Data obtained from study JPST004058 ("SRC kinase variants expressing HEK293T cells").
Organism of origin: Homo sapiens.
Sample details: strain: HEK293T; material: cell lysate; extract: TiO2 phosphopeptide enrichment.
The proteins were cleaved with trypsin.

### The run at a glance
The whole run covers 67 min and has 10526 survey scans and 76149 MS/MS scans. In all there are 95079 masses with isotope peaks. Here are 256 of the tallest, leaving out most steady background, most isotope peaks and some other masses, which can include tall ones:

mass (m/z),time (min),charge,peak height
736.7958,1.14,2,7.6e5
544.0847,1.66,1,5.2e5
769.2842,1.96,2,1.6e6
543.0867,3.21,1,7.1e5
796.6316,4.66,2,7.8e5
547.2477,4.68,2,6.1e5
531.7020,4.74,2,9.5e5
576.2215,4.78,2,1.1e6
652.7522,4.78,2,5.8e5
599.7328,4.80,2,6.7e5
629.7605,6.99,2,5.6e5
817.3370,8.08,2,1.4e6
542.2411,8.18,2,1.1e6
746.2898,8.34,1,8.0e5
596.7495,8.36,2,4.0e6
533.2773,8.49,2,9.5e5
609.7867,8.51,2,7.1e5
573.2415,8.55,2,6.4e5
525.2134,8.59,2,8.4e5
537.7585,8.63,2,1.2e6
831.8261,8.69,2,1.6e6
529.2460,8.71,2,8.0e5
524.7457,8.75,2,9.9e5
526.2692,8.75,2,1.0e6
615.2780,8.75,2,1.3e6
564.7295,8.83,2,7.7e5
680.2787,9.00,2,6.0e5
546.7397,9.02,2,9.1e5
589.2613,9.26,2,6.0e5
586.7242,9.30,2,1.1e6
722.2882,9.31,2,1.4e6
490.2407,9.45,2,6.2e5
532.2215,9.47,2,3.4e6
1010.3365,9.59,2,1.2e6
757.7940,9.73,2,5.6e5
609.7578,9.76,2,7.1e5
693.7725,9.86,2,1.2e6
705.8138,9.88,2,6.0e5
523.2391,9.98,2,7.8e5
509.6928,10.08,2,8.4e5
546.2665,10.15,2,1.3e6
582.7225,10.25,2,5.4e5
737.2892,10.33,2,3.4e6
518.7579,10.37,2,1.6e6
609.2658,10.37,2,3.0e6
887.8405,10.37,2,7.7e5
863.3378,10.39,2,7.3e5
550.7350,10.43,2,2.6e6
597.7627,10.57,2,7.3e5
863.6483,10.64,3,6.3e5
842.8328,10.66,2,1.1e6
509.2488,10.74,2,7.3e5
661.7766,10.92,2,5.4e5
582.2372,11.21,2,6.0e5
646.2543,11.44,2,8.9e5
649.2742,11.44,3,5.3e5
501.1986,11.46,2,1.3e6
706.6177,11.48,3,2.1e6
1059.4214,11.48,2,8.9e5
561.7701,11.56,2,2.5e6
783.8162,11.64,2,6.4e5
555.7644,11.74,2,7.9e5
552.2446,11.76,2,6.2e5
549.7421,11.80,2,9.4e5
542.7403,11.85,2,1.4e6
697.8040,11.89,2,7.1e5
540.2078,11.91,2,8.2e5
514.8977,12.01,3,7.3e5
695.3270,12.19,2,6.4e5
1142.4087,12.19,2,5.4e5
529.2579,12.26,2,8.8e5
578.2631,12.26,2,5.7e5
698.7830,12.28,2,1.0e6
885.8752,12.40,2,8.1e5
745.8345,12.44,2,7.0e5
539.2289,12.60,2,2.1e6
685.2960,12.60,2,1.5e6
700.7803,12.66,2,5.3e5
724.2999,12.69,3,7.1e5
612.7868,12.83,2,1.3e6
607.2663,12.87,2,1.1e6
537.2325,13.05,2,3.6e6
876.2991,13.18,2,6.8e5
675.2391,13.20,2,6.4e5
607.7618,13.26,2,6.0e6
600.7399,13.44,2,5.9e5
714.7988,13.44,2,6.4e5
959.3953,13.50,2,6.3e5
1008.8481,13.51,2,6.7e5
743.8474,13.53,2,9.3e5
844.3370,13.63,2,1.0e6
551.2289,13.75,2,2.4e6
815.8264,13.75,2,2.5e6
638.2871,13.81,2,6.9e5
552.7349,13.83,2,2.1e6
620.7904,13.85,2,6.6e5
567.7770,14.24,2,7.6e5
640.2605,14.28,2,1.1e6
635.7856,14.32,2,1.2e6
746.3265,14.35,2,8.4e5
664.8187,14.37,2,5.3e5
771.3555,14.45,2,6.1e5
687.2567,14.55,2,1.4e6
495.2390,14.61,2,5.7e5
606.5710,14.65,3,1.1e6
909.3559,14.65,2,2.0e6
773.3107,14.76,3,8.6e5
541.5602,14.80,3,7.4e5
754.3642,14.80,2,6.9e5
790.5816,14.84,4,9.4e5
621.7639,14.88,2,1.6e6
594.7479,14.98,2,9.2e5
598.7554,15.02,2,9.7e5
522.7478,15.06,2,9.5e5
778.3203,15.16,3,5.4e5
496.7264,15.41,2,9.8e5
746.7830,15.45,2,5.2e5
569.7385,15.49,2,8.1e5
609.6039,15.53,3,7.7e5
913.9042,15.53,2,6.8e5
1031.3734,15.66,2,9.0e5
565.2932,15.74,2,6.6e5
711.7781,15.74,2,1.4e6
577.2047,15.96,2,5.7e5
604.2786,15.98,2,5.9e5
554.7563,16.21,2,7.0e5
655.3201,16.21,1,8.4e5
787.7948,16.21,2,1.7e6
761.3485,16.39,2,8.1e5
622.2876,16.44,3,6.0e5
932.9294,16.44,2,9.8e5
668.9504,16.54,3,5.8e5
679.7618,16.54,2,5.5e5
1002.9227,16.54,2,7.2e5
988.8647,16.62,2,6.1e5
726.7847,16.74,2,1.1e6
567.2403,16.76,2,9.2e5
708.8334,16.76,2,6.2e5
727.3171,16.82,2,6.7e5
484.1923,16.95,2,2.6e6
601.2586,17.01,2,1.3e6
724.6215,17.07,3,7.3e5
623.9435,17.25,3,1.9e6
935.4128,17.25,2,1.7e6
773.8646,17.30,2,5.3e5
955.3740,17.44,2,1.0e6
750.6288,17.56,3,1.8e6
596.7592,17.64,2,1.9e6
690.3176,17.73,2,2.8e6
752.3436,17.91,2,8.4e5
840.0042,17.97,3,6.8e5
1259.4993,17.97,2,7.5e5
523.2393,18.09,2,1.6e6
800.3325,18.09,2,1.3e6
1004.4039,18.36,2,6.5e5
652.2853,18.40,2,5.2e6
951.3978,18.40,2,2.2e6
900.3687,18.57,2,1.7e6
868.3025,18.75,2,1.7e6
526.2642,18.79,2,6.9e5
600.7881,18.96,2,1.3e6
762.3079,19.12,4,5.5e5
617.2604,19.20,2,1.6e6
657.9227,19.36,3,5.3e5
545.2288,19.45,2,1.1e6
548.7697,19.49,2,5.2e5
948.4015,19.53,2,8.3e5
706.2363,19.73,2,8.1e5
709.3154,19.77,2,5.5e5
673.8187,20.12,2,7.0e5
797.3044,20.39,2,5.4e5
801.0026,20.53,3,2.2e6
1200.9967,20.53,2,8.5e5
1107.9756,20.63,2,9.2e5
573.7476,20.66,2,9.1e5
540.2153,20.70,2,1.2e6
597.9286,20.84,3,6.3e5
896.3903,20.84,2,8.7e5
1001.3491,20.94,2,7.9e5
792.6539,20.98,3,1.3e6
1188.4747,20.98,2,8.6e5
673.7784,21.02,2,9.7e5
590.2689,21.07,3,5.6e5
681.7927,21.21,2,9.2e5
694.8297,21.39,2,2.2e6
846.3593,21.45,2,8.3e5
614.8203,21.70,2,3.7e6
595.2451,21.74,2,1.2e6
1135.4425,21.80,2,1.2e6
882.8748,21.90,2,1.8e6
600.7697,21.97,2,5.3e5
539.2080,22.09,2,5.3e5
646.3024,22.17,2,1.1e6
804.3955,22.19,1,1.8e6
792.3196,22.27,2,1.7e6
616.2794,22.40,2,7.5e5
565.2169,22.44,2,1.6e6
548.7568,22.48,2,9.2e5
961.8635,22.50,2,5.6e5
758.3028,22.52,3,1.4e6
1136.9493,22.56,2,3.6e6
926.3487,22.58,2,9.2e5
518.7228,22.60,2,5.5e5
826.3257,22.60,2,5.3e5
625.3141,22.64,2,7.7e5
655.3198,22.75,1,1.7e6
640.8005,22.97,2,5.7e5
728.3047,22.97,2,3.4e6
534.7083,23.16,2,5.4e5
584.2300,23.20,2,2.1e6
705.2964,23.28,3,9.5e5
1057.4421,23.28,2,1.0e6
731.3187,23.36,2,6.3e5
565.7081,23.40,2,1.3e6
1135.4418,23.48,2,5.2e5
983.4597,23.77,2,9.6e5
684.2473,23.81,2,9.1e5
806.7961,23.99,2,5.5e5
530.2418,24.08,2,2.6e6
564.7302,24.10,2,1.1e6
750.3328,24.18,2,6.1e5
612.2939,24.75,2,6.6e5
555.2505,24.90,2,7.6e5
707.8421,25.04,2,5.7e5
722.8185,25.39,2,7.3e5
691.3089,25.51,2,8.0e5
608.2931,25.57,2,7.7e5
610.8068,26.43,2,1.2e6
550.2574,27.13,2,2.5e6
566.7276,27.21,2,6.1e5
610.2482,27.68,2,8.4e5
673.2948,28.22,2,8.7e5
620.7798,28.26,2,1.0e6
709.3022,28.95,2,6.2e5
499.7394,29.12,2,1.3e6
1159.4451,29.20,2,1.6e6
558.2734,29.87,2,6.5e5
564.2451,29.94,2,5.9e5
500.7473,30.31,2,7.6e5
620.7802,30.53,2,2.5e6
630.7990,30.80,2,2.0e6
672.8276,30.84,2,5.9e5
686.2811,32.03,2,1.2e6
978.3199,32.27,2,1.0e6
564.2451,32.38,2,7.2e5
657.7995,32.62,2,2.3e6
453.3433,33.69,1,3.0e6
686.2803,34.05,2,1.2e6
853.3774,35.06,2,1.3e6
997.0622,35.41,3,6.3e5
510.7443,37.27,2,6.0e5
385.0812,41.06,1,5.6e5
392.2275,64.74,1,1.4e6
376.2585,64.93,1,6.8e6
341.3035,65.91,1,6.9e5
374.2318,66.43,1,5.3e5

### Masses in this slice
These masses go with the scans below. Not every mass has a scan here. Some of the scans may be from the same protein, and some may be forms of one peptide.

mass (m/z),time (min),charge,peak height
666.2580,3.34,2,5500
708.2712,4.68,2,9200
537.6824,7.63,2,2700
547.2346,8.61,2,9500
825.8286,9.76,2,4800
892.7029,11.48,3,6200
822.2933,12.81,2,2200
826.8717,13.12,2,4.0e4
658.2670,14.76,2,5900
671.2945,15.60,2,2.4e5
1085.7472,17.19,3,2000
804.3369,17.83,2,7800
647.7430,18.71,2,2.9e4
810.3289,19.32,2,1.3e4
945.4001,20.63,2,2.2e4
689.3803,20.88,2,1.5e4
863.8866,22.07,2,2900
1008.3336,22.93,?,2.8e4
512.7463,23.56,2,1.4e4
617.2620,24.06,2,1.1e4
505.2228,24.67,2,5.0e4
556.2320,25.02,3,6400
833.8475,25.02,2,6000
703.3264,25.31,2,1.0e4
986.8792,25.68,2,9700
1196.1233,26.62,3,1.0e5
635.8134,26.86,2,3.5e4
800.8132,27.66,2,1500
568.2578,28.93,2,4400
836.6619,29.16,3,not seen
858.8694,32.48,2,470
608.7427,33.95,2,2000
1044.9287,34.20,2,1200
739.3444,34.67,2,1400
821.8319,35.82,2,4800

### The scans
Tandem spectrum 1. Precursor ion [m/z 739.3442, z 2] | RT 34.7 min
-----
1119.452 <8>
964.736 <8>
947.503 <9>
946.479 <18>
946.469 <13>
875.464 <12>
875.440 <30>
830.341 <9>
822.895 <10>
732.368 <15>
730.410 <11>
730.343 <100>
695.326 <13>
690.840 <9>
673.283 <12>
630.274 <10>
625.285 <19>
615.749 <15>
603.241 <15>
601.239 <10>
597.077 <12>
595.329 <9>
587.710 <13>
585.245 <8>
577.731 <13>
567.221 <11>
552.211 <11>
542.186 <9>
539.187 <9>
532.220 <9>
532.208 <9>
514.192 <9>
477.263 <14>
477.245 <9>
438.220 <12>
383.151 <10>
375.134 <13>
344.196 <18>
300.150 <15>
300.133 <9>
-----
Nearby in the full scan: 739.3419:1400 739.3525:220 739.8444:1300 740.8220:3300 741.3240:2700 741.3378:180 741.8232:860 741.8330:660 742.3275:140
ID: EVGDMAPIY[Phospho]FKK (90%)
Identified fragments: 875.440 -> y6 | 438.220 -> y6++ | 946.479 -> y7 | 625.285 -> y10++ | 532.208 -> b5 | 603.241 -> b6 | 383.151 -> b4-H2O | 514.192 -> b5-H2O | 730.343 -> prec-H2O++ | 375.134 -> int GDMA | 601.239 -> int PIY[Phospho]F

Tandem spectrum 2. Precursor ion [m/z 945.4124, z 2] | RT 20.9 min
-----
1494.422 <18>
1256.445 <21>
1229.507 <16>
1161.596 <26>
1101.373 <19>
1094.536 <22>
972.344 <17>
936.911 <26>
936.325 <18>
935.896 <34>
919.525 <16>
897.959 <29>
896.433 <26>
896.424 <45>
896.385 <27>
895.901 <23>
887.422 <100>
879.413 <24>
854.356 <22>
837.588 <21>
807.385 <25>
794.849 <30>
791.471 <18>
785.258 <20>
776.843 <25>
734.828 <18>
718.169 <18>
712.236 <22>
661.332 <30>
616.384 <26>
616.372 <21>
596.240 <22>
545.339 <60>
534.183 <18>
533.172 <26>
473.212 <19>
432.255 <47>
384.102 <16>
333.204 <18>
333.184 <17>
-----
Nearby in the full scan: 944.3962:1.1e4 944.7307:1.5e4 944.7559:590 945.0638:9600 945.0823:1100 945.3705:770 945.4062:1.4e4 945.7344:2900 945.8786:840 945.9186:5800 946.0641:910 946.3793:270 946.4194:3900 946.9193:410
ID: SSQTSGTNEQS[Phospho]SAIVSAR (15%); else SSQTS[Phospho]GTNEQSSAIVSAR (15%); else SSQTSGTNEQSS[Phospho]AIVSAR (10%); else SSQT[Phospho]SGTNEQSSAIVSAR (5%)
Identified fragments (top candidate): 333.184 -> y3 | 432.255 -> y4 | 545.339 -> y5 | 616.372 -> y6 | 734.828 -> y14-H2O++ | 1256.445 -> b12-H2O | 896.424 -> prec-H3PO4++ | 936.911 -> prec-NH3++

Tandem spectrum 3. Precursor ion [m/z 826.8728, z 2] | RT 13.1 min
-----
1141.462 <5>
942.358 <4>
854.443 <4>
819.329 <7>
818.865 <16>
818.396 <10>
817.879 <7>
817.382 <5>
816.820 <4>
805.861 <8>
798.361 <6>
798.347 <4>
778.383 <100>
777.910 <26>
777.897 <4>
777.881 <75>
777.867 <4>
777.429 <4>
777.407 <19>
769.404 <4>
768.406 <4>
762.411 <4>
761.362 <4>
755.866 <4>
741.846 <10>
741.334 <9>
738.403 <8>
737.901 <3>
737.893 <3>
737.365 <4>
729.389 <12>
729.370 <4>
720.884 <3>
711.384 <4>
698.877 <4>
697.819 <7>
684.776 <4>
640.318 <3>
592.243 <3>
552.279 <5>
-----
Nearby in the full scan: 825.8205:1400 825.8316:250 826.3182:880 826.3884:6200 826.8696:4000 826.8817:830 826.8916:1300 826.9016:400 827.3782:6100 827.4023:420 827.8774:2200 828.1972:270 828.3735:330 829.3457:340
ID: RRS[Phospho]PS[Phospho]PTPTPGPSR (25%); else RRS[Phospho]PSPT[Phospho]PTPGPSR (20%); else RRSPS[Phospho]PT[Phospho]PTPGPSR (10%)
Identified fragments (top candidate): 711.384 -> y7 | 942.358 -> b7 | 777.881 -> prec-H3PO4++ | 817.879 -> prec-H2O++ | 778.383 -> prec-H3PO4++ isotope

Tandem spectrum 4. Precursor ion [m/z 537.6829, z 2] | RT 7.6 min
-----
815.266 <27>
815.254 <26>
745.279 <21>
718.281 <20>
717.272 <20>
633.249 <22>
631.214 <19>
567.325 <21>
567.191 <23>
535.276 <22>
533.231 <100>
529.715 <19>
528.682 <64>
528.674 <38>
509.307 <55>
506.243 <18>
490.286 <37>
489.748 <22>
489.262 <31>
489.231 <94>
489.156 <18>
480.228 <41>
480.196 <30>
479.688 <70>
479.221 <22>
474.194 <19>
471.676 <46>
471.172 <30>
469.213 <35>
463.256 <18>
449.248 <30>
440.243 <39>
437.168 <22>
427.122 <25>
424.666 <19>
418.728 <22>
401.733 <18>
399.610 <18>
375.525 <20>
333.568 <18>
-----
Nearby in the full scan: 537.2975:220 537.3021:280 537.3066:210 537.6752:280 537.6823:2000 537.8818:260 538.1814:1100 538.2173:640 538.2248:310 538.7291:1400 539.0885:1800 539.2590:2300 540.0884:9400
ID: QMS[Phospho]DGDGER (90%)
Identified fragments: 533.231 -> y5 | 815.254 -> y7 | 717.272 -> y7-H3PO4 | 424.666 -> y8-H3PO4++ | 528.674 -> prec-H2O++

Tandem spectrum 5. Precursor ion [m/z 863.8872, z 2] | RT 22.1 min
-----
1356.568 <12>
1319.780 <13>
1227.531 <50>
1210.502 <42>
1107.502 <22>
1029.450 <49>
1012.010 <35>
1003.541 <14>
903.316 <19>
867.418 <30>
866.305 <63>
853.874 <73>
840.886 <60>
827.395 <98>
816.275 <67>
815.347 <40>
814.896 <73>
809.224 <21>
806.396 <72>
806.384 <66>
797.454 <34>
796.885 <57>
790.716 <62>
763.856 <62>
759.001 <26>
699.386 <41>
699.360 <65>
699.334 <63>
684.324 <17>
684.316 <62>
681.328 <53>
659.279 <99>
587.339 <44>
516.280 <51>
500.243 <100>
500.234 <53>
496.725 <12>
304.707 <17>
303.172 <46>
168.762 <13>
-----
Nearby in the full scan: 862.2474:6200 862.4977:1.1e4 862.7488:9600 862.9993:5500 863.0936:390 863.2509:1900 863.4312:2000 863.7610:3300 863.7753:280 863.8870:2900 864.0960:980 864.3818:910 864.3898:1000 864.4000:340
ID: EAAVEQAQS[Phospho]ETSLGAR (30%); else EAAVEQAQSETS[Phospho]LGAR (15%); else EAAVEQAQSET[Phospho]SLGAR (10%)
Identified fragments (top candidate): 303.172 -> y3 | 1227.531 -> y11 | 1356.568 -> y12 | 763.856 -> y14++ | 500.234 -> b5 | 699.334 -> b7 | 827.395 -> b8 | 1210.502 -> y11-NH3 | 681.328 -> b7-H2O | 814.896 -> prec-H3PO4++

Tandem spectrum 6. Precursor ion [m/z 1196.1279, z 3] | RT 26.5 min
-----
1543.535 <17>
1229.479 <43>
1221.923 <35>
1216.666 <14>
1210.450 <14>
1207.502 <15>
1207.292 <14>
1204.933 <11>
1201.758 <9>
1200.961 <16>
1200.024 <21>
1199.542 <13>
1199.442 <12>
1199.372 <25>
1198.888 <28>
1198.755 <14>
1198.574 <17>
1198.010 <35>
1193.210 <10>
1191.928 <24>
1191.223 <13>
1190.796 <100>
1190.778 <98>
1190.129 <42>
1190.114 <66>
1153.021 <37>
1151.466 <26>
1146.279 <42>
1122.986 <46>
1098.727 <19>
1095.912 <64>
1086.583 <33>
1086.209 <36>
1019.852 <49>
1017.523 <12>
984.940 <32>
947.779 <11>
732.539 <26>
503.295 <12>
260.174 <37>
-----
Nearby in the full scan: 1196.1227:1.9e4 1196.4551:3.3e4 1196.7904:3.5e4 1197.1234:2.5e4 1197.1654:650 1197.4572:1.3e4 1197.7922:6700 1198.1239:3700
ID: unidentified

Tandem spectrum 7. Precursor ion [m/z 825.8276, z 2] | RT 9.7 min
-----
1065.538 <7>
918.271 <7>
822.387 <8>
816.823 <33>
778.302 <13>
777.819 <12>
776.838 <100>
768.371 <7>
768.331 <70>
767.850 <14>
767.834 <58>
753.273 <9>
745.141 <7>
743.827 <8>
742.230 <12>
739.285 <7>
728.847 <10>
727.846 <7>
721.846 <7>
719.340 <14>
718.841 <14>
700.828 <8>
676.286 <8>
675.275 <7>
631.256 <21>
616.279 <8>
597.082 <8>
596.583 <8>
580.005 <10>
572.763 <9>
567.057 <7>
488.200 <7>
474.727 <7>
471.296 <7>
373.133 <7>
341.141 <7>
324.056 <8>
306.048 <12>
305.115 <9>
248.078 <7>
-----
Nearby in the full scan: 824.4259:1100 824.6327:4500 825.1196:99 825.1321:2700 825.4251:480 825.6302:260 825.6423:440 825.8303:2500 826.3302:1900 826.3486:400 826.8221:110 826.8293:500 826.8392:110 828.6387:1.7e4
ID: S[Phospho]SESPSSSPSS[Phospho]PARK (15%); else SSES[Phospho]PSSSPSS[Phospho]PARK (15%); else SSESPS[Phospho]SSPSS[Phospho]PARK (10%); else SSESPSS[Phospho]SPSS[Phospho]PARK (10%)
Identified fragments (top candidate): 471.296 -> y4 | 822.387 -> y7 | 742.230 -> b7 | 373.133 -> b4-H3PO4 | 776.838 -> prec-H3PO4++ | 816.823 -> prec-H2O++ | 676.286 -> int PSS[Phospho]PAR

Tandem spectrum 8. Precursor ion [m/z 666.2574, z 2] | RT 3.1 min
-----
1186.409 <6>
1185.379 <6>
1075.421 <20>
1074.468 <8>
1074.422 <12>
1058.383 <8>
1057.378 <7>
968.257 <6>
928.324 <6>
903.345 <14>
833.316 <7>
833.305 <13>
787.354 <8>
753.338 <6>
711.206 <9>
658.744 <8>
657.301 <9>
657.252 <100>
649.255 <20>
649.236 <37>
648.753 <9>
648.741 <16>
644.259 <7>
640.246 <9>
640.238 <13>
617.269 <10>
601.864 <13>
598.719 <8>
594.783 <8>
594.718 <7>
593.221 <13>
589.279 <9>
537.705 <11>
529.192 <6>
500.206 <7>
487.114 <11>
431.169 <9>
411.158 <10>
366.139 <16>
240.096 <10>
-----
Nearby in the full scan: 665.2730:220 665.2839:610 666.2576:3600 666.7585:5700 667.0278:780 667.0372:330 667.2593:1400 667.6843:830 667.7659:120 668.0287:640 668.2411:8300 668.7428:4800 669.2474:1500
ID: EQGNAY[Phospho]Y[Phospho]AKK (99%)
Identified fragments: 589.279 -> y4 | 903.345 -> y6 | 1074.422 -> y8 | 537.705 -> y8++ | 500.206 -> b5 | 1185.379 -> b9 | 1057.378 -> y8-NH3 | 529.192 -> y8-NH3++ | 593.221 -> y9-NH3++ | 240.096 -> b2-H2O | 411.158 -> b4-H2O | 968.257 -> b7-H2O | 617.269 -> prec-H3PO4++ | 657.252 -> prec-H2O++ | 1058.383 -> y8-NH3 isotope

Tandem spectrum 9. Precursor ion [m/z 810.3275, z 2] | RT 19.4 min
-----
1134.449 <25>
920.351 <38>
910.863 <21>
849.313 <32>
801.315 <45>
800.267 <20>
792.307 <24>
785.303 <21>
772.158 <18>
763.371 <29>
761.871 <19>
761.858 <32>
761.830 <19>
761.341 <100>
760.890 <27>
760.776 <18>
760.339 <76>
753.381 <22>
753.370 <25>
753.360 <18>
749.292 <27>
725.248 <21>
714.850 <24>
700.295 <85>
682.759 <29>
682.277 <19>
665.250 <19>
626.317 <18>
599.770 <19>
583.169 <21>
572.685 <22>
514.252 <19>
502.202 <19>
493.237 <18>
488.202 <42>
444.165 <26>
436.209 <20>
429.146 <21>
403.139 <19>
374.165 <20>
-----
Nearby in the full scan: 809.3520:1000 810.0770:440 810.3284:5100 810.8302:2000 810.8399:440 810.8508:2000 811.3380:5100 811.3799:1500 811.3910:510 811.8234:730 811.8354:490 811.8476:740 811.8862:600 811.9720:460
ID: GTSQYYPSY[Phospho]SGSSR (55%)
Identified fragments: 493.237 -> y5 | 920.351 -> y8 | 374.165 -> b4 | 700.295 -> b6 | 682.277 -> b6-H2O | 761.341 -> prec-H3PO4++ | 801.315 -> prec-H2O++

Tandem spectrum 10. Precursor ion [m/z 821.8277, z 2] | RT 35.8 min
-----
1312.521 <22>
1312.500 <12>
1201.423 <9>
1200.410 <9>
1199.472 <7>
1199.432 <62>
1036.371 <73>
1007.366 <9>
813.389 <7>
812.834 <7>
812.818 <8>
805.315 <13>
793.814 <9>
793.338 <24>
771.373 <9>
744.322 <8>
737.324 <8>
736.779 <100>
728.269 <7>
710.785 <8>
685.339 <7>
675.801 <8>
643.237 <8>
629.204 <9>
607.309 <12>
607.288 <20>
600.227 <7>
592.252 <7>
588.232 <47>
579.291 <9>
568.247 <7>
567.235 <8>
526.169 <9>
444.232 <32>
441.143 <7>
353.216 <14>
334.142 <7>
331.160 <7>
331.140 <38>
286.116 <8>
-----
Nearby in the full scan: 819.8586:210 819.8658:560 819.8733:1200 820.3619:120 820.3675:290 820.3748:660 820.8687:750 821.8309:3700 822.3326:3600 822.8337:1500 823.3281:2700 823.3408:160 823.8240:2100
ID: GLC[Carbamidomethyl]LYY[Phospho]EDC[Carbamidomethyl]IEK (90%)
Identified fragments: 793.338 -> y6 | 1036.371 -> y7 | 1199.432 -> y8 | 600.227 -> y8++ | 1312.521 -> y9 | 736.779 -> y10++ | 331.140 -> b3 | 444.232 -> b4 | 607.288 -> b5 | 728.269 -> y10-NH3++ | 812.818 -> prec-H2O++

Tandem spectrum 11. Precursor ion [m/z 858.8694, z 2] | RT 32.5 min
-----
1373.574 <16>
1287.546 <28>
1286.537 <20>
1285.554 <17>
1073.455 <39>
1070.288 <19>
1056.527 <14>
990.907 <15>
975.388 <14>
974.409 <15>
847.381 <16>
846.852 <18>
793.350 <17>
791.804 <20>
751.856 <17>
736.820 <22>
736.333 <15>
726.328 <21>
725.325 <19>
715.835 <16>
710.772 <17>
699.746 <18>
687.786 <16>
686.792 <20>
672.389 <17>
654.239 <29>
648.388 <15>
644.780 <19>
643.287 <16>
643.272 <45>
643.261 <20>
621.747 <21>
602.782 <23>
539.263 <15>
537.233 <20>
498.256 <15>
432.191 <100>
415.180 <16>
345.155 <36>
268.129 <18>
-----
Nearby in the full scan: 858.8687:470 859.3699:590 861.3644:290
ID: MNVSPDVNY[Phospho]EELAR (90%)
Identified fragments: 974.409 -> y7 | 1073.455 -> y8 | 537.233 -> y8++ | 1285.554 -> y10 | 643.272 -> y10++ | 686.792 -> y11++ | 736.333 -> y12++ | 793.350 -> y13++ | 345.155 -> b3 | 432.191 -> b4 | 725.325 -> b7-H2O

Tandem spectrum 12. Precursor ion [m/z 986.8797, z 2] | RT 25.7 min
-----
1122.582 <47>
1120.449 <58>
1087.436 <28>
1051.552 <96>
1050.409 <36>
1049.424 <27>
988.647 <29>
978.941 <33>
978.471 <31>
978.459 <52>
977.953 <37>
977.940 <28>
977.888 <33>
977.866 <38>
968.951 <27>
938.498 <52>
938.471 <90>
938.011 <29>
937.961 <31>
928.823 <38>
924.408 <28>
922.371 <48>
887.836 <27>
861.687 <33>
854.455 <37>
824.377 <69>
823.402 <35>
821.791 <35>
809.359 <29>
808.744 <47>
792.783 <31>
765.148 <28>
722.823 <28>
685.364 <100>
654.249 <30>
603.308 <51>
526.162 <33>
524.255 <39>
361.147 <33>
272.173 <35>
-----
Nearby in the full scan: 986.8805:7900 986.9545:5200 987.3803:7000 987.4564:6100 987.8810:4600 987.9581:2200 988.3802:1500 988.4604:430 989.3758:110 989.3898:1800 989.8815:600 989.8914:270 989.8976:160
ID: AQC[Carbamidomethyl]YMDT[Phospho]EQYEEAVR (45%); else AQC[Carbamidomethyl]Y[Phospho]MDTEQYEEAVR (10%); else AQC[Carbamidomethyl]YMDTEQY[Phospho]EEAVR (5%)
Identified fragments (top candidate): 603.308 -> y5 | 654.249 -> b5 | 977.866 -> prec-H2O++

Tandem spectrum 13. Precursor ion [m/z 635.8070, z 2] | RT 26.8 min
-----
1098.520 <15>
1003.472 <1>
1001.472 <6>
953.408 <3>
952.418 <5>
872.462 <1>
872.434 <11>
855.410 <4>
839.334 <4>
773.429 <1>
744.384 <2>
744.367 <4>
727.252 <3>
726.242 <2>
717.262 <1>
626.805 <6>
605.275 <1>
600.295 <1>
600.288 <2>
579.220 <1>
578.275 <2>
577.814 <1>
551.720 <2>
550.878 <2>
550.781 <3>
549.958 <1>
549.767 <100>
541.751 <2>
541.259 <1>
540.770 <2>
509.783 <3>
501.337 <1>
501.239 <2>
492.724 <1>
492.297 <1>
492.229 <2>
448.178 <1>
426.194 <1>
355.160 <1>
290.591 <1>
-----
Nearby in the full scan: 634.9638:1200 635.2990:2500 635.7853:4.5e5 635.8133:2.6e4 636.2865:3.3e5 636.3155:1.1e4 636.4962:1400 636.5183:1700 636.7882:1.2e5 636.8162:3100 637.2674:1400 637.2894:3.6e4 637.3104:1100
ID: ATPEQY[Phospho]QILK (99%)
Identified fragments: 501.337 -> y4 | 744.367 -> y5 | 872.434 -> y6 | 1001.472 -> y7 | 501.239 -> y7++ | 1098.520 -> y8 | 549.767 -> y8++ | 600.288 -> y9++ | 855.410 -> y6-NH3 | 492.229 -> y7-H2O++ | 492.724 -> y7-NH3++ | 541.259 -> y8-NH3++ | 626.805 -> prec-H2O++ | 355.160 -> int PEQ | 839.334 -> int PEQY[Phospho]QI

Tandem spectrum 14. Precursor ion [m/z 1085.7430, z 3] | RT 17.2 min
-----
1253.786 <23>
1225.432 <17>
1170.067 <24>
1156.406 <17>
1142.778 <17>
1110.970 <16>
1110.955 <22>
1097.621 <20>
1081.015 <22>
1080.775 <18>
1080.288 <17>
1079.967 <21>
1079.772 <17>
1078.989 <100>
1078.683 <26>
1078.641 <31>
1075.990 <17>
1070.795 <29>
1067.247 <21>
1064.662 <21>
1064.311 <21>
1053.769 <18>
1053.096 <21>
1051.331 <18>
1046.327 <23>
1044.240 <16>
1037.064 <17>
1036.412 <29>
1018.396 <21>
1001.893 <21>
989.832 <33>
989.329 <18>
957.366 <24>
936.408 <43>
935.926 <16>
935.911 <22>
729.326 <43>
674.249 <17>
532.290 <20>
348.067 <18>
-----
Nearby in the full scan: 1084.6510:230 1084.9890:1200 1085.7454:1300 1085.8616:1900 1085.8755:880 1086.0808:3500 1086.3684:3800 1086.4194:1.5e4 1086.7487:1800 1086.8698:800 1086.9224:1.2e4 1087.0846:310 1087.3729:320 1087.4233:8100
ID: MC[Carbamidomethyl]RDGY[Phospho]EPC[Carbamidomethyl]VNEGM[Oxidation]C[Carbamidomethyl]VTYHNGTGYC[Carbamidomethyl]K isolated at M+1 (25%); else M[Oxidation]C[Carbamidomethyl]RDGY[Phospho]EPC[Carbamidomethyl]VNEGMC[Carbamidomethyl]VTYHNGTGYC[Carbamidomethyl]K isolated at M+1 (20%)
Identified fragments (top candidate): 936.408 -> y8

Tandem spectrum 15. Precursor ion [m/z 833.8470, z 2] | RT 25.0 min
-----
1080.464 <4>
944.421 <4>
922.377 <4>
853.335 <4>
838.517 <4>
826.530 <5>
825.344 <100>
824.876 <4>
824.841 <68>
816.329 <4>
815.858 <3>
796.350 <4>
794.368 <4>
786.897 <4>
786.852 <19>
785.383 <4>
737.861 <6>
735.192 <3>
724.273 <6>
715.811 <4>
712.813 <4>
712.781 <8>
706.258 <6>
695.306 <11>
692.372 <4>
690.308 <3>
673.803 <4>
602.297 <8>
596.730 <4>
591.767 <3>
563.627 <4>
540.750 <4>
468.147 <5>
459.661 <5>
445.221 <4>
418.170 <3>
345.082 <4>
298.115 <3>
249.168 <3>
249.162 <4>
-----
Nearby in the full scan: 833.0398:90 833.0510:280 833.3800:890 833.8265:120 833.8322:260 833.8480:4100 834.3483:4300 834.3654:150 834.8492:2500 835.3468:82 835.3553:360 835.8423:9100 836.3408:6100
ID: EIY[Phospho]THFTC[Carbamidomethyl]ATDTK (85%)
Identified fragments: 695.306 -> y6 | 796.350 -> y7 | 1080.464 -> y9 | 540.750 -> y9++ | 712.781 -> y11++ | 724.273 -> b5 | 468.147 -> b3-H2O | 706.258 -> b5-H2O | 853.335 -> b6-H2O | 824.841 -> prec-H2O++ | 825.344 -> prec-NH3++ | 345.082 -> int Y[Phospho]T

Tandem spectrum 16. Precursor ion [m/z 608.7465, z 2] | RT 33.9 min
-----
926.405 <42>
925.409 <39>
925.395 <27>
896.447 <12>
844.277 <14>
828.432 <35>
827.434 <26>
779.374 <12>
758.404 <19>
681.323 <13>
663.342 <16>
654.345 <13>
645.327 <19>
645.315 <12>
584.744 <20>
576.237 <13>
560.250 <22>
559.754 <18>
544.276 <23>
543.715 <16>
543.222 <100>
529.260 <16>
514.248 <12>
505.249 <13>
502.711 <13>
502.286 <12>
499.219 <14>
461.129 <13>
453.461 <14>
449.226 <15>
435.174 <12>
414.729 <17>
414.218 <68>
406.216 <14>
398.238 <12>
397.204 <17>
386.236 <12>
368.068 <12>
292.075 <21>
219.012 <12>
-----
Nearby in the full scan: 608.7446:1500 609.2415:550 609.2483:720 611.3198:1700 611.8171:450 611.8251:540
ID: MC[Carbamidomethyl]S[Phospho]LTFYSK (99%)
Identified fragments: 397.204 -> y3 | 544.276 -> y4 | 645.327 -> y5 | 758.404 -> y6 | 925.409 -> y7 | 543.222 -> y8++ | 292.075 -> b2 | 827.434 -> y7-H3PO4 | 414.218 -> y7-H3PO4++ | 559.754 -> prec-H3PO4++ | 499.219 -> int TFYS | 560.250 -> prec-H3PO4++ isotope | 926.405 -> y7 isotope

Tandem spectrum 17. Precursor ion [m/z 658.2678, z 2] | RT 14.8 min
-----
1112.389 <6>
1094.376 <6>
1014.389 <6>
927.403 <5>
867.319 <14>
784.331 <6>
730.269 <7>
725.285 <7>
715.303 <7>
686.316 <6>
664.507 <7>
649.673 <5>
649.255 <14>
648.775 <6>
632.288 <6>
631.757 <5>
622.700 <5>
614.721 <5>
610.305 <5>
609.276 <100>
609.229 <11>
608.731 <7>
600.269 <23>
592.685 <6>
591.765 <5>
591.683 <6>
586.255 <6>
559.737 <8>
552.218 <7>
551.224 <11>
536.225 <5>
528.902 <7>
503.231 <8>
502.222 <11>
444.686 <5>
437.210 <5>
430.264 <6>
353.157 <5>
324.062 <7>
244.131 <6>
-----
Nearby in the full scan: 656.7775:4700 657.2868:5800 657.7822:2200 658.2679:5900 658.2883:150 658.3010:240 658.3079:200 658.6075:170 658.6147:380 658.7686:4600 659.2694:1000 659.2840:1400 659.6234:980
ID: VDSFHES[Phospho]TEGK (85%); else VDSFHEST[Phospho]EGK (10%)
Identified fragments (top candidate): 730.269 -> y6 | 867.319 -> y7 | 1014.389 -> y8 | 551.224 -> y9++ | 608.731 -> y10++ | 586.255 -> b5 | 715.303 -> b6 | 1112.389 -> b9 | 632.288 -> y6-H3PO4 | 502.222 -> y9-H3PO4++ | 559.737 -> y10-H3PO4++ | 784.331 -> b7-H3PO4 | 1094.376 -> b9-H2O | 536.225 -> b10-H3PO4++ | 609.276 -> prec-H3PO4++ | 649.255 -> prec-H2O++

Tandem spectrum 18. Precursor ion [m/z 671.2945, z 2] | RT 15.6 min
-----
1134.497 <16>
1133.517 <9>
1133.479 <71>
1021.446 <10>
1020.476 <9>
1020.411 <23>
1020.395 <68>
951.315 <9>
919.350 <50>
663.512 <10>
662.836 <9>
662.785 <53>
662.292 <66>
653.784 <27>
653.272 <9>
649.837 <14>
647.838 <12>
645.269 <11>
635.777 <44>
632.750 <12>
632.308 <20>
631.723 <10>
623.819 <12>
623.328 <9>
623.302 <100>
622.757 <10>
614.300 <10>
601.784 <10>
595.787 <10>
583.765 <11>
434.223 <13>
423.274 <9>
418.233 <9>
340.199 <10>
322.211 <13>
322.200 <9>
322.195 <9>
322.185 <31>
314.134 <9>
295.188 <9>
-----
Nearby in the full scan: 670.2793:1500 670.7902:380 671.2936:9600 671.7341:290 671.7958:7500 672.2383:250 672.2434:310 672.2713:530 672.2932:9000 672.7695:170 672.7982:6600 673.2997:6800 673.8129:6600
ID: AHLTNQY[Phospho]MQR (99%)
Identified fragments: 434.223 -> y3 | 919.350 -> y6 | 1020.395 -> y7 | 1133.479 -> y8 | 635.777 -> y9++ | 322.185 -> b3 | 662.292 -> prec-H2O++ | 662.785 -> prec-NH3++

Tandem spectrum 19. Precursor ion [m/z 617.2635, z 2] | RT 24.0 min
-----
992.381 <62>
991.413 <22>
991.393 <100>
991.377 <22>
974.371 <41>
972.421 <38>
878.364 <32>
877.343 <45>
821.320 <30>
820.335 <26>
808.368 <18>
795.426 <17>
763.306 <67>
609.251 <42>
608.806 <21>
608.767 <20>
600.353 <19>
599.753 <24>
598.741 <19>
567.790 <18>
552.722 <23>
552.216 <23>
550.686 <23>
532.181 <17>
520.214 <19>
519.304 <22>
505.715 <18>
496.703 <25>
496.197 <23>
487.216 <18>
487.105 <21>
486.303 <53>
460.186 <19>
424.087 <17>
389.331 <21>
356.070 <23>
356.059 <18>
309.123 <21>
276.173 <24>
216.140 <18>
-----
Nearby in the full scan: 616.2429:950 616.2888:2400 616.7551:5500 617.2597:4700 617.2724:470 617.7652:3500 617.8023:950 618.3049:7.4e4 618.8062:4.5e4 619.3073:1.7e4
ID: LENGGFPY[Phospho]EK (90%)
Identified fragments: 763.306 -> y5 | 820.335 -> y6 | 877.343 -> y7 | 991.393 -> y8 | 496.197 -> y8++ | 974.371 -> y8-NH3 | 552.216 -> y9-NH3++ | 496.703 -> y8++ isotope | 552.722 -> y9-NH3++ isotope

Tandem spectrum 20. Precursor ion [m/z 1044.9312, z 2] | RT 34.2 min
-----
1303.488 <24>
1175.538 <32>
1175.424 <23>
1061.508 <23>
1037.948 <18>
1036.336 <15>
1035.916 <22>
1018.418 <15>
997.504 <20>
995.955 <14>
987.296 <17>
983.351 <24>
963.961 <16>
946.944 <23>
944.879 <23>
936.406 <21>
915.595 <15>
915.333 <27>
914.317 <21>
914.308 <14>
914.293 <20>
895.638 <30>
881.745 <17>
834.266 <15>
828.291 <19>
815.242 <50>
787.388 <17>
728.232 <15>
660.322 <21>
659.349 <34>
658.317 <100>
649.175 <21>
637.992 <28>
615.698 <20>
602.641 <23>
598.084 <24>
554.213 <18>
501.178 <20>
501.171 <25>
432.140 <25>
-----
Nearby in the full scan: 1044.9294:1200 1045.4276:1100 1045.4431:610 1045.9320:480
ID: SLGY[Phospho]AY[Phospho]VNFQQPADAER (98%)
Identified fragments: 658.317 -> y6 | 1061.508 -> y9 | 1175.538 -> y10 | 944.879 -> y15++ | 501.171 -> b4 | 815.242 -> b6 | 914.308 -> b7 | 1175.424 -> b9 | 1303.488 -> b10 | 995.955 -> prec-H3PO4++ | 1035.916 -> prec-H2O++

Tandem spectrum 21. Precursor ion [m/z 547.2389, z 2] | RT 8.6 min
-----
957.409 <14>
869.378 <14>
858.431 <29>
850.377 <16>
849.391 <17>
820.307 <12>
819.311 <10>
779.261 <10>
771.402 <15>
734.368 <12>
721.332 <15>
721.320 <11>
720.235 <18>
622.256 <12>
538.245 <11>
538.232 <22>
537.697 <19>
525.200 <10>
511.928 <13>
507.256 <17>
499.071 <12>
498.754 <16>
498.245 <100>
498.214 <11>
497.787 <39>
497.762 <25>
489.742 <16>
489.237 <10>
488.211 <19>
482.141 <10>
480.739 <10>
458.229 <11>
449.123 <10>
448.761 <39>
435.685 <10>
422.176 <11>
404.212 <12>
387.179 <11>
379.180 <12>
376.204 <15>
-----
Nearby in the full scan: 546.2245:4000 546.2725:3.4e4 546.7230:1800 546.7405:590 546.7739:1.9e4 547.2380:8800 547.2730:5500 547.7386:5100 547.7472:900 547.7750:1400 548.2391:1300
ID: HSGAS[Phospho]AEVQK (95%)
Identified fragments: 869.378 -> y8 | 720.235 -> b7 | 819.311 -> b8 | 771.402 -> y8-H3PO4 | 858.431 -> y9-H3PO4 | 422.176 -> b5-H3PO4 | 622.256 -> b7-H3PO4 | 721.332 -> b8-H3PO4 | 849.391 -> b9-H3PO4 | 498.245 -> prec-H3PO4++ | 538.232 -> prec-H2O++

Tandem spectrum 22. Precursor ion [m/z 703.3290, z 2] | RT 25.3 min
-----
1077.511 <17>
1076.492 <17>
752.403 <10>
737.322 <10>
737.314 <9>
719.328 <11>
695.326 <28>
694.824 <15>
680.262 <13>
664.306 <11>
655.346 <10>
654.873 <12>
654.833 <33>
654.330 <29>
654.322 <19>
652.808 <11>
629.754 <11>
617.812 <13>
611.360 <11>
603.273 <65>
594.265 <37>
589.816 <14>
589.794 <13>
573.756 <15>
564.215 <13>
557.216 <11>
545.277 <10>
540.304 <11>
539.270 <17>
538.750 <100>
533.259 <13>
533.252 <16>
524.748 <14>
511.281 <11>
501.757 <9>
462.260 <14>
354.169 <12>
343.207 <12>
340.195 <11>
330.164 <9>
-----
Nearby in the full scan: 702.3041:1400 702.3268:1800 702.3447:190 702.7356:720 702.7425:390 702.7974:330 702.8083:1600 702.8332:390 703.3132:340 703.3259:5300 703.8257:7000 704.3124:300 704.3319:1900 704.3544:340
ID: TVEPLEYY[Phospho]RR (60%); else TVEPLEY[Phospho]YRR (35%)
Identified fragments (top candidate): 737.314 -> y4 | 1076.492 -> y7 | 538.750 -> y7++ | 603.273 -> y8++ | 652.808 -> y9++ | 330.164 -> b3 | 540.304 -> b5 | 594.265 -> y8-H2O++ | 694.824 -> prec-NH3++

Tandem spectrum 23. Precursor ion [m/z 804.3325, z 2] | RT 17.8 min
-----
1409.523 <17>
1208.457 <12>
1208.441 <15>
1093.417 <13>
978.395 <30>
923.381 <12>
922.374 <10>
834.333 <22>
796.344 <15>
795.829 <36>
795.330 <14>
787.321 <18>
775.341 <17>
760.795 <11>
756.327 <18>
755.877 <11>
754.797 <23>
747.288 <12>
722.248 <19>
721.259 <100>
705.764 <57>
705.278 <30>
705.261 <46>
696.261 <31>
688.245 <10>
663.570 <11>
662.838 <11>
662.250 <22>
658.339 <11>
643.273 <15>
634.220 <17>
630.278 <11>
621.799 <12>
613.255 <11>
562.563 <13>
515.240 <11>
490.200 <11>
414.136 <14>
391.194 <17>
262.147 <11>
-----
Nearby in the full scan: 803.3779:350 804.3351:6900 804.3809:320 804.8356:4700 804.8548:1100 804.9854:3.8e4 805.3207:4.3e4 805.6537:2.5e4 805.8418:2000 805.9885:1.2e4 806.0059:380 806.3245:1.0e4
ID: VVSNDDGSISY[Phospho]ESR (99%)
Identified fragments: 262.147 -> y2 | 391.194 -> y3 | 634.220 -> y4 | 721.259 -> y5 | 834.333 -> y6 | 978.395 -> y8 | 1093.417 -> y9 | 1208.441 -> y10 | 1409.523 -> y12 | 705.261 -> y12++ | 754.797 -> y13++ | 515.240 -> b5 | 630.278 -> b6 | 696.261 -> y12-H2O++ | 613.255 -> b6-NH3 | 756.327 -> b8-H2O | 795.330 -> prec-H2O++ | 795.829 -> prec-NH3++ | 705.764 -> y12++ isotope

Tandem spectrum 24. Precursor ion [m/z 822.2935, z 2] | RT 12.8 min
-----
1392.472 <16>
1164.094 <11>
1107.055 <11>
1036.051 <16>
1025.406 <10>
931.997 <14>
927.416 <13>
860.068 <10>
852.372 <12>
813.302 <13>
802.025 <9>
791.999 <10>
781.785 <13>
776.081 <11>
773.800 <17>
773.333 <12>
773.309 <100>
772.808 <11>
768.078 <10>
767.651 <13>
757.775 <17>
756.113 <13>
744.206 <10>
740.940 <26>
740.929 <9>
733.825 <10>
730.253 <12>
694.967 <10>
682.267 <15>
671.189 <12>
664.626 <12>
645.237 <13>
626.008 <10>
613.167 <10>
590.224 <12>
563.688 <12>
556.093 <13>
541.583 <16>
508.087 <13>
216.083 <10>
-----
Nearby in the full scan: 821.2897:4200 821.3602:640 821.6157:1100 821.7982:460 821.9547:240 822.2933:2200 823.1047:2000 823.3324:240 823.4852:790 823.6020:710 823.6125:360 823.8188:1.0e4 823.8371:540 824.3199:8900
ID: NHGPDS[Phospho]GIGS[Phospho]DNGEK (60%)
Identified fragments: 1392.472 -> y13 | 1025.406 -> y10-H3PO4 | 590.224 -> b6-H3PO4 | 671.189 -> b6-NH3 | 773.309 -> prec-H3PO4++

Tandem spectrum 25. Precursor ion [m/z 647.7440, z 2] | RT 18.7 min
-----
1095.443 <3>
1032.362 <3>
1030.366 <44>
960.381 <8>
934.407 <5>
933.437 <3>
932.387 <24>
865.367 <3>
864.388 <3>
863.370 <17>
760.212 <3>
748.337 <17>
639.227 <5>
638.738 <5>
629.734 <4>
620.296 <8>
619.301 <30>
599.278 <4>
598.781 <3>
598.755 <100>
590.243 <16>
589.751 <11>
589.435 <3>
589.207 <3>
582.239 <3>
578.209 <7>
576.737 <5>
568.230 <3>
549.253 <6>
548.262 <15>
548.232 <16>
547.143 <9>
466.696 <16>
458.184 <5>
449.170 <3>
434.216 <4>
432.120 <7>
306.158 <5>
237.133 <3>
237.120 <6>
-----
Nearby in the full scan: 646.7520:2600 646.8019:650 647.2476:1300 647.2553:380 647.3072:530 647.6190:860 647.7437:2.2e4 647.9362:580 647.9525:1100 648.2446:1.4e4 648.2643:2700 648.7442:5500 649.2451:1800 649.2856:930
ID: TYS[Phospho]DEANQMR (99%)
Identified fragments: 306.158 -> y2 | 434.216 -> y3 | 548.262 -> y4 | 619.301 -> y5 | 748.337 -> y6 | 863.370 -> y7 | 1030.366 -> y8 | 432.120 -> b3 | 547.143 -> b4 | 932.387 -> y8-H3PO4 | 466.696 -> y8-H3PO4++ | 1095.443 -> y9-H3PO4 | 548.232 -> y9-H3PO4++ | 449.170 -> b4-H3PO4 | 578.209 -> b5-H3PO4 | 237.120 -> a2 | 598.755 -> prec-H3PO4++ | 638.738 -> prec-H2O++ | 639.227 -> prec-NH3++

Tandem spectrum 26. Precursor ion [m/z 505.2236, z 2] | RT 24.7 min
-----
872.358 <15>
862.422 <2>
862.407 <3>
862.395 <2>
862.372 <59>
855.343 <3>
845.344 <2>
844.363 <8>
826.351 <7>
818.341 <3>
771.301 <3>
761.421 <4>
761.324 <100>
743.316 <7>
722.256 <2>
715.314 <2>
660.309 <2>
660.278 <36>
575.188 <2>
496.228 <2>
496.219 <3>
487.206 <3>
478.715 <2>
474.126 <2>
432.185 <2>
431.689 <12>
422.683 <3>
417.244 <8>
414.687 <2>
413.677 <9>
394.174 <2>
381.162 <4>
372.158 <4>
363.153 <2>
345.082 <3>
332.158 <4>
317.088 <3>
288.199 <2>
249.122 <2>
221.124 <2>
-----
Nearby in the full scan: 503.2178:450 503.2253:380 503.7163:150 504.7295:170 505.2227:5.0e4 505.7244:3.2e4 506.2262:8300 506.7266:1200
ID: FTTY[Phospho]EIR (99%)
Identified fragments: 288.199 -> y2 | 417.244 -> y3 | 660.278 -> y4 | 761.324 -> y5 | 381.162 -> y5++ | 862.372 -> y6 | 431.689 -> y6++ | 249.122 -> b2 | 722.256 -> b5 | 743.316 -> y5-H2O | 372.158 -> y5-H2O++ | 844.363 -> y6-H2O | 845.344 -> y6-NH3 | 422.683 -> y6-H2O++ | 332.158 -> b3-H2O | 575.188 -> b4-H2O | 221.124 -> a2 | 496.219 -> prec-H2O++ | 317.088 -> int TY[Phospho]-CO | 345.082 -> int TY[Phospho] | 474.126 -> int TY[Phospho]E

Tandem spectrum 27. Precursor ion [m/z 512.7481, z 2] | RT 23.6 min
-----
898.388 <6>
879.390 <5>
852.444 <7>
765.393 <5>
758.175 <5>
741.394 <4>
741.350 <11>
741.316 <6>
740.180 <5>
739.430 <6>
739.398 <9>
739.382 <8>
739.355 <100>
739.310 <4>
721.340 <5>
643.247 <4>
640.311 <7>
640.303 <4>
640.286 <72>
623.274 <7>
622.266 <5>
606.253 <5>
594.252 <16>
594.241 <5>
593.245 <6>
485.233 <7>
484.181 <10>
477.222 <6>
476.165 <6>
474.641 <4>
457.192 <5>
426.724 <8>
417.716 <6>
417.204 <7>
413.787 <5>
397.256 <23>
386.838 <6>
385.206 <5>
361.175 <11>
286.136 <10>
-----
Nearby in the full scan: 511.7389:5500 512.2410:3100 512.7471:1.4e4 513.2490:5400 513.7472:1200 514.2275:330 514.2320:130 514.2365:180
ID: GDIVY[Phospho]IHK (99%)
Identified fragments: 397.256 -> y3 | 640.286 -> y4 | 739.355 -> y5 | 852.444 -> y6 | 426.724 -> y6++ | 286.136 -> b3 | 385.206 -> b4 | 741.316 -> b6 | 593.245 -> int VY[Phospho]IH

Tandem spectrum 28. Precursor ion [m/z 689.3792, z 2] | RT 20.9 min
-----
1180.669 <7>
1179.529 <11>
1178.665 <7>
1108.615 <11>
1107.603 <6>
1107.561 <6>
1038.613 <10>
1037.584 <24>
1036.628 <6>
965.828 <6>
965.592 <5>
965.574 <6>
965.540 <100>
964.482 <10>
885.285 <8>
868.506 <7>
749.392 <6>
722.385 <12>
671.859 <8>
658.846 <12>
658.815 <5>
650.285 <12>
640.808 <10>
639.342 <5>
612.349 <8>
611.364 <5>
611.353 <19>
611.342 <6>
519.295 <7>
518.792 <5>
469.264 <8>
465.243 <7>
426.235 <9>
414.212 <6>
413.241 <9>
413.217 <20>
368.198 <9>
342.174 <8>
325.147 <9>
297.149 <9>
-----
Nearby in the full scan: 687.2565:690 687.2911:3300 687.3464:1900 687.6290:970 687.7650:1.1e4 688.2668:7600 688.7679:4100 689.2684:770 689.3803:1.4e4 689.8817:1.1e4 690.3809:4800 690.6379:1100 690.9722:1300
ID: AQAAAPASVPAQAPK (90%)
Identified fragments: 611.353 -> y6 | 868.506 -> y9 | 965.540 -> y10 | 518.792 -> y11++ | 1107.603 -> y12 | 1178.665 -> y13 | 342.174 -> b4 | 413.217 -> b5 | 426.235 -> y4-NH3 | 325.147 -> b4-NH3 | 749.392 -> b9-H2O | 465.243 -> int PAQAP

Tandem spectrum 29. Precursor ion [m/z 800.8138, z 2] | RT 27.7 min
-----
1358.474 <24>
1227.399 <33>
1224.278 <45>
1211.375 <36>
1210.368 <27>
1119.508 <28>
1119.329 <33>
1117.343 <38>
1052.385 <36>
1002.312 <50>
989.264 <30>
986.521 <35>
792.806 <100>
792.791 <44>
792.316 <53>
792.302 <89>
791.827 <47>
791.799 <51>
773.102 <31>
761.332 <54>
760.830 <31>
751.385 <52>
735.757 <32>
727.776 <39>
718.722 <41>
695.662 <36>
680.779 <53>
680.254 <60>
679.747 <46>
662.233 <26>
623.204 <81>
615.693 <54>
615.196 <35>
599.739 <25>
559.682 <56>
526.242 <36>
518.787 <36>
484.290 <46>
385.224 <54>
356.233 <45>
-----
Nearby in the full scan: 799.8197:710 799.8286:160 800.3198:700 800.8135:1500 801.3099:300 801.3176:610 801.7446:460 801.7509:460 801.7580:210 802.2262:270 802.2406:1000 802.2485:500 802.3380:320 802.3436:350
ID: ELLQDY[Phospho]Y[Phospho]MTHK (95%)
Identified fragments: 385.224 -> y3 | 1002.312 -> y6 | 1117.343 -> y7 | 623.204 -> y8++ | 1358.474 -> y9 | 679.747 -> y9++ | 1227.399 -> y8-H2O | 727.776 -> y10-NH3++ | 791.799 -> prec-H2O++ | 792.302 -> prec-NH3++ | 680.254 -> y9++ isotope | 792.806 -> prec-NH3++ isotope

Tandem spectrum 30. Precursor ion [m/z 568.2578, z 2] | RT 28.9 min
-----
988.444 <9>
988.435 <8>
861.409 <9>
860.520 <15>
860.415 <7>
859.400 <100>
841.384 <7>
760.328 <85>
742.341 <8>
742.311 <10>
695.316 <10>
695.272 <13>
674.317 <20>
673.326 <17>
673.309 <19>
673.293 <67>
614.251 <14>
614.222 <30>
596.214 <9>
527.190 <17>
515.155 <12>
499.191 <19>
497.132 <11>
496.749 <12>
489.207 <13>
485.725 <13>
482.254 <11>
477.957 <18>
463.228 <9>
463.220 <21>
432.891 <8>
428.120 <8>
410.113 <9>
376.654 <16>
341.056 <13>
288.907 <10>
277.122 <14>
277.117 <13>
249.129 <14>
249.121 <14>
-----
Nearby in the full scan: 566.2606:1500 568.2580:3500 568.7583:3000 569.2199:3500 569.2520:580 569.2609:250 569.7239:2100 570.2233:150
ID: FEVSPSY[Phospho]VK (99%)
Identified fragments: 489.207 -> y3 | 673.293 -> y5 | 760.328 -> y6 | 859.400 -> y7 | 988.435 -> y8 | 277.117 -> b2 | 463.220 -> b4 | 742.311 -> y6-H2O | 841.384 -> y7-H2O | 485.725 -> y8-H2O++ | 249.121 -> a2 | 410.113 -> int PSY[Phospho]-H2O | 428.120 -> int PSY[Phospho] | 515.155 -> int SPSY[Phospho] | 527.190 -> int PSY[Phospho]V

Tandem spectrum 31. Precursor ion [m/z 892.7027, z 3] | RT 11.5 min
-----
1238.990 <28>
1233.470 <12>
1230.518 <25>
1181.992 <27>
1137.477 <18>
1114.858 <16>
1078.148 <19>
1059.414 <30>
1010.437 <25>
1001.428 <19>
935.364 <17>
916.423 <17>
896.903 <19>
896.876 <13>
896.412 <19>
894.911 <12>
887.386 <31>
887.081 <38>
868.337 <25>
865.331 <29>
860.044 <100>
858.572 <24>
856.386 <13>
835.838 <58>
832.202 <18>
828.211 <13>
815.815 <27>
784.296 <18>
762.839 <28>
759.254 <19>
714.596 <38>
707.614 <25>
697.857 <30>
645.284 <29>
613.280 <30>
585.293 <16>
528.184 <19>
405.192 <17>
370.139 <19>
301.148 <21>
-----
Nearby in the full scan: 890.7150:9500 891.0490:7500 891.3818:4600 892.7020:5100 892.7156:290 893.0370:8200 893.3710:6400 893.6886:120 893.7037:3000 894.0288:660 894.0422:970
ID: no peptide assigned

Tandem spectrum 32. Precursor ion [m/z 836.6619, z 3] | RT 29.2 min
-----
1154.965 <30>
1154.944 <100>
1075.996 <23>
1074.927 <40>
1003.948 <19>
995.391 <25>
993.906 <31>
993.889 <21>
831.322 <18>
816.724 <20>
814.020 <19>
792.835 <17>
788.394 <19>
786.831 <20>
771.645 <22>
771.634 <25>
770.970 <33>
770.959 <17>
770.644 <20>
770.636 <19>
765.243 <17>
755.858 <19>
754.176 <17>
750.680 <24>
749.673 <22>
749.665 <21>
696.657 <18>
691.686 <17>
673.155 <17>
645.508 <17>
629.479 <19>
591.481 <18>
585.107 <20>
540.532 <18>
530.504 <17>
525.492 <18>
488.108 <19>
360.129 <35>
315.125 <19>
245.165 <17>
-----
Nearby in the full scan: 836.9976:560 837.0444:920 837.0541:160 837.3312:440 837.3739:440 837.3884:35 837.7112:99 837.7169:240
ID: AQC[Carbamidomethyl]YMDTEQY[Phospho]EEAVRDYEK (40%); else AQC[Carbamidomethyl]YMDTEQYEEAVRDY[Phospho]EK (10%); else AQC[Carbamidomethyl]Y[Phospho]MDTEQYEEAVRDYEK (10%)
Identified fragments (top candidate): 1074.927 -> y16++ | 1154.944 -> y17++ | 360.129 -> b3

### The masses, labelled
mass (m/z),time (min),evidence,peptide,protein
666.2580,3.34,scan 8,EQGNAY[Phospho]Y[Phospho]AKK,DNAJC7
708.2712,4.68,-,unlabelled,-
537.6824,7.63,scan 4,QMS[Phospho]DGDGER,JCAD
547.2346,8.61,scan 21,HSGAS[Phospho]AEVQK,DNAJC7
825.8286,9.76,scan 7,S[Phospho]SESPSSSPSS[Phospho]PARK (only a guess),"DOP1B, if the peptide is right"
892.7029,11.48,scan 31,unlabelled,-
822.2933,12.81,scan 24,NHGPDS[Phospho]GIGS[Phospho]DNGEK (uncertain),"LRCH2, if the peptide is right"
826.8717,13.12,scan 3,RRS[Phospho]PS[Phospho]PTPTPGPSR (only a guess),"CENPA, if the peptide is right"
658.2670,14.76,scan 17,VDSFHES[Phospho]TEGK (site uncertain),PRPF31
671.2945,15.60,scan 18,AHLTNQY[Phospho]MQR,PABPC1 (or a close relative)
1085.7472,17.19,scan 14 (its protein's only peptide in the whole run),MC[Carbamidomethyl]RDGY[Phospho]EPC[Carbamidomethyl]VNEGM[Oxidation]C[Carbamidomethyl]VTYHNGTGYC[Carbamidomethyl]K isolated at M+1 (only a guess),"NOTCH2NLC, if the peptide is right (rests on one peptide)"
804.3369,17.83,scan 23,VVSNDDGSISY[Phospho]ESR,SBNO1
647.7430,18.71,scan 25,TYS[Phospho]DEANQMR,RAB11FIP5
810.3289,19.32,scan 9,GTSQYYPSY[Phospho]SGSSR (uncertain),"TCF3 (or a close relative), if the peptide is right"
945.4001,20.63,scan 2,SSQTSGTNEQS[Phospho]SAIVSAR (only a guess),"USO1, if the peptide is right"
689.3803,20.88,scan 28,AQAAAPASVPAQAPK,RPL29
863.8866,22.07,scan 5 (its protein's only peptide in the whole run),EAAVEQAQS[Phospho]ETSLGAR (only a guess),"DNAJB6, if the peptide is right (rests on one peptide)"
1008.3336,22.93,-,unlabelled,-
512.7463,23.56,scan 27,GDIVY[Phospho]IHK,SORBS3
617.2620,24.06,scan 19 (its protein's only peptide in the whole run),LENGGFPY[Phospho]EK,MIEN1 (rests on one peptide)
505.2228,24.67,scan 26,FTTY[Phospho]EIR,SNX3
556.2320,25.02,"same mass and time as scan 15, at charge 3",EIY[Phospho]THFTC[Carbamidomethyl]ATDTK,GNAI3 (or a close relative)
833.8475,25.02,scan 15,EIY[Phospho]THFTC[Carbamidomethyl]ATDTK,GNAI3 (or a close relative)
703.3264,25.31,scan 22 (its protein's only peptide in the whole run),TVEPLEYY[Phospho]RR (site uncertain),EXOSC8 (rests on one peptide)
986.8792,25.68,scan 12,AQC[Carbamidomethyl]YMDT[Phospho]EQYEEAVR (only a guess),"DNAJC7, if the peptide is right"
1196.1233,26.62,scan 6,unlabelled,-
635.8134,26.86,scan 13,ATPEQY[Phospho]QILK,FDPS
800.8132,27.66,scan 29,ELLQDY[Phospho]Y[Phospho]MTHK,ZHX3
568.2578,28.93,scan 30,FEVSPSY[Phospho]VK,SMARCA1
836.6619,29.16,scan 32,AQC[Carbamidomethyl]YMDTEQY[Phospho]EEAVRDYEK (only a guess),"DNAJC7, if the peptide is right"
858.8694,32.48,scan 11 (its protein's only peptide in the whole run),MNVSPDVNY[Phospho]EELAR,PSMC3 (rests on one peptide)
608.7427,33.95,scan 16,MC[Carbamidomethyl]S[Phospho]LTFYSK,ZNF384
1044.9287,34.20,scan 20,SLGY[Phospho]AY[Phospho]VNFQQPADAER,PABPC1 (or a close relative)
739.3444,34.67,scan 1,EVGDMAPIY[Phospho]FKK,CWF19L2
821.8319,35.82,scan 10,GLC[Carbamidomethyl]LYY[Phospho]EDC[Carbamidomethyl]IEK,DNAJC7

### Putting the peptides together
- Scans 8, 10 and 21: 3 peptides of DnaJ homolog subfamily C member 7 (DNAJC7, Q99615). These scans cover residues 33-42, 217-228 and 413-422 of its 494 residues. Scans 12 and 32 may belong here too.
- Scans 18 and 20: 2 peptides of Polyadenylate-binding protein 1 (PABPC1, P11940). These scans cover residues 51-67 and 376-385 of its 636 residues. Each could also come from a close relative.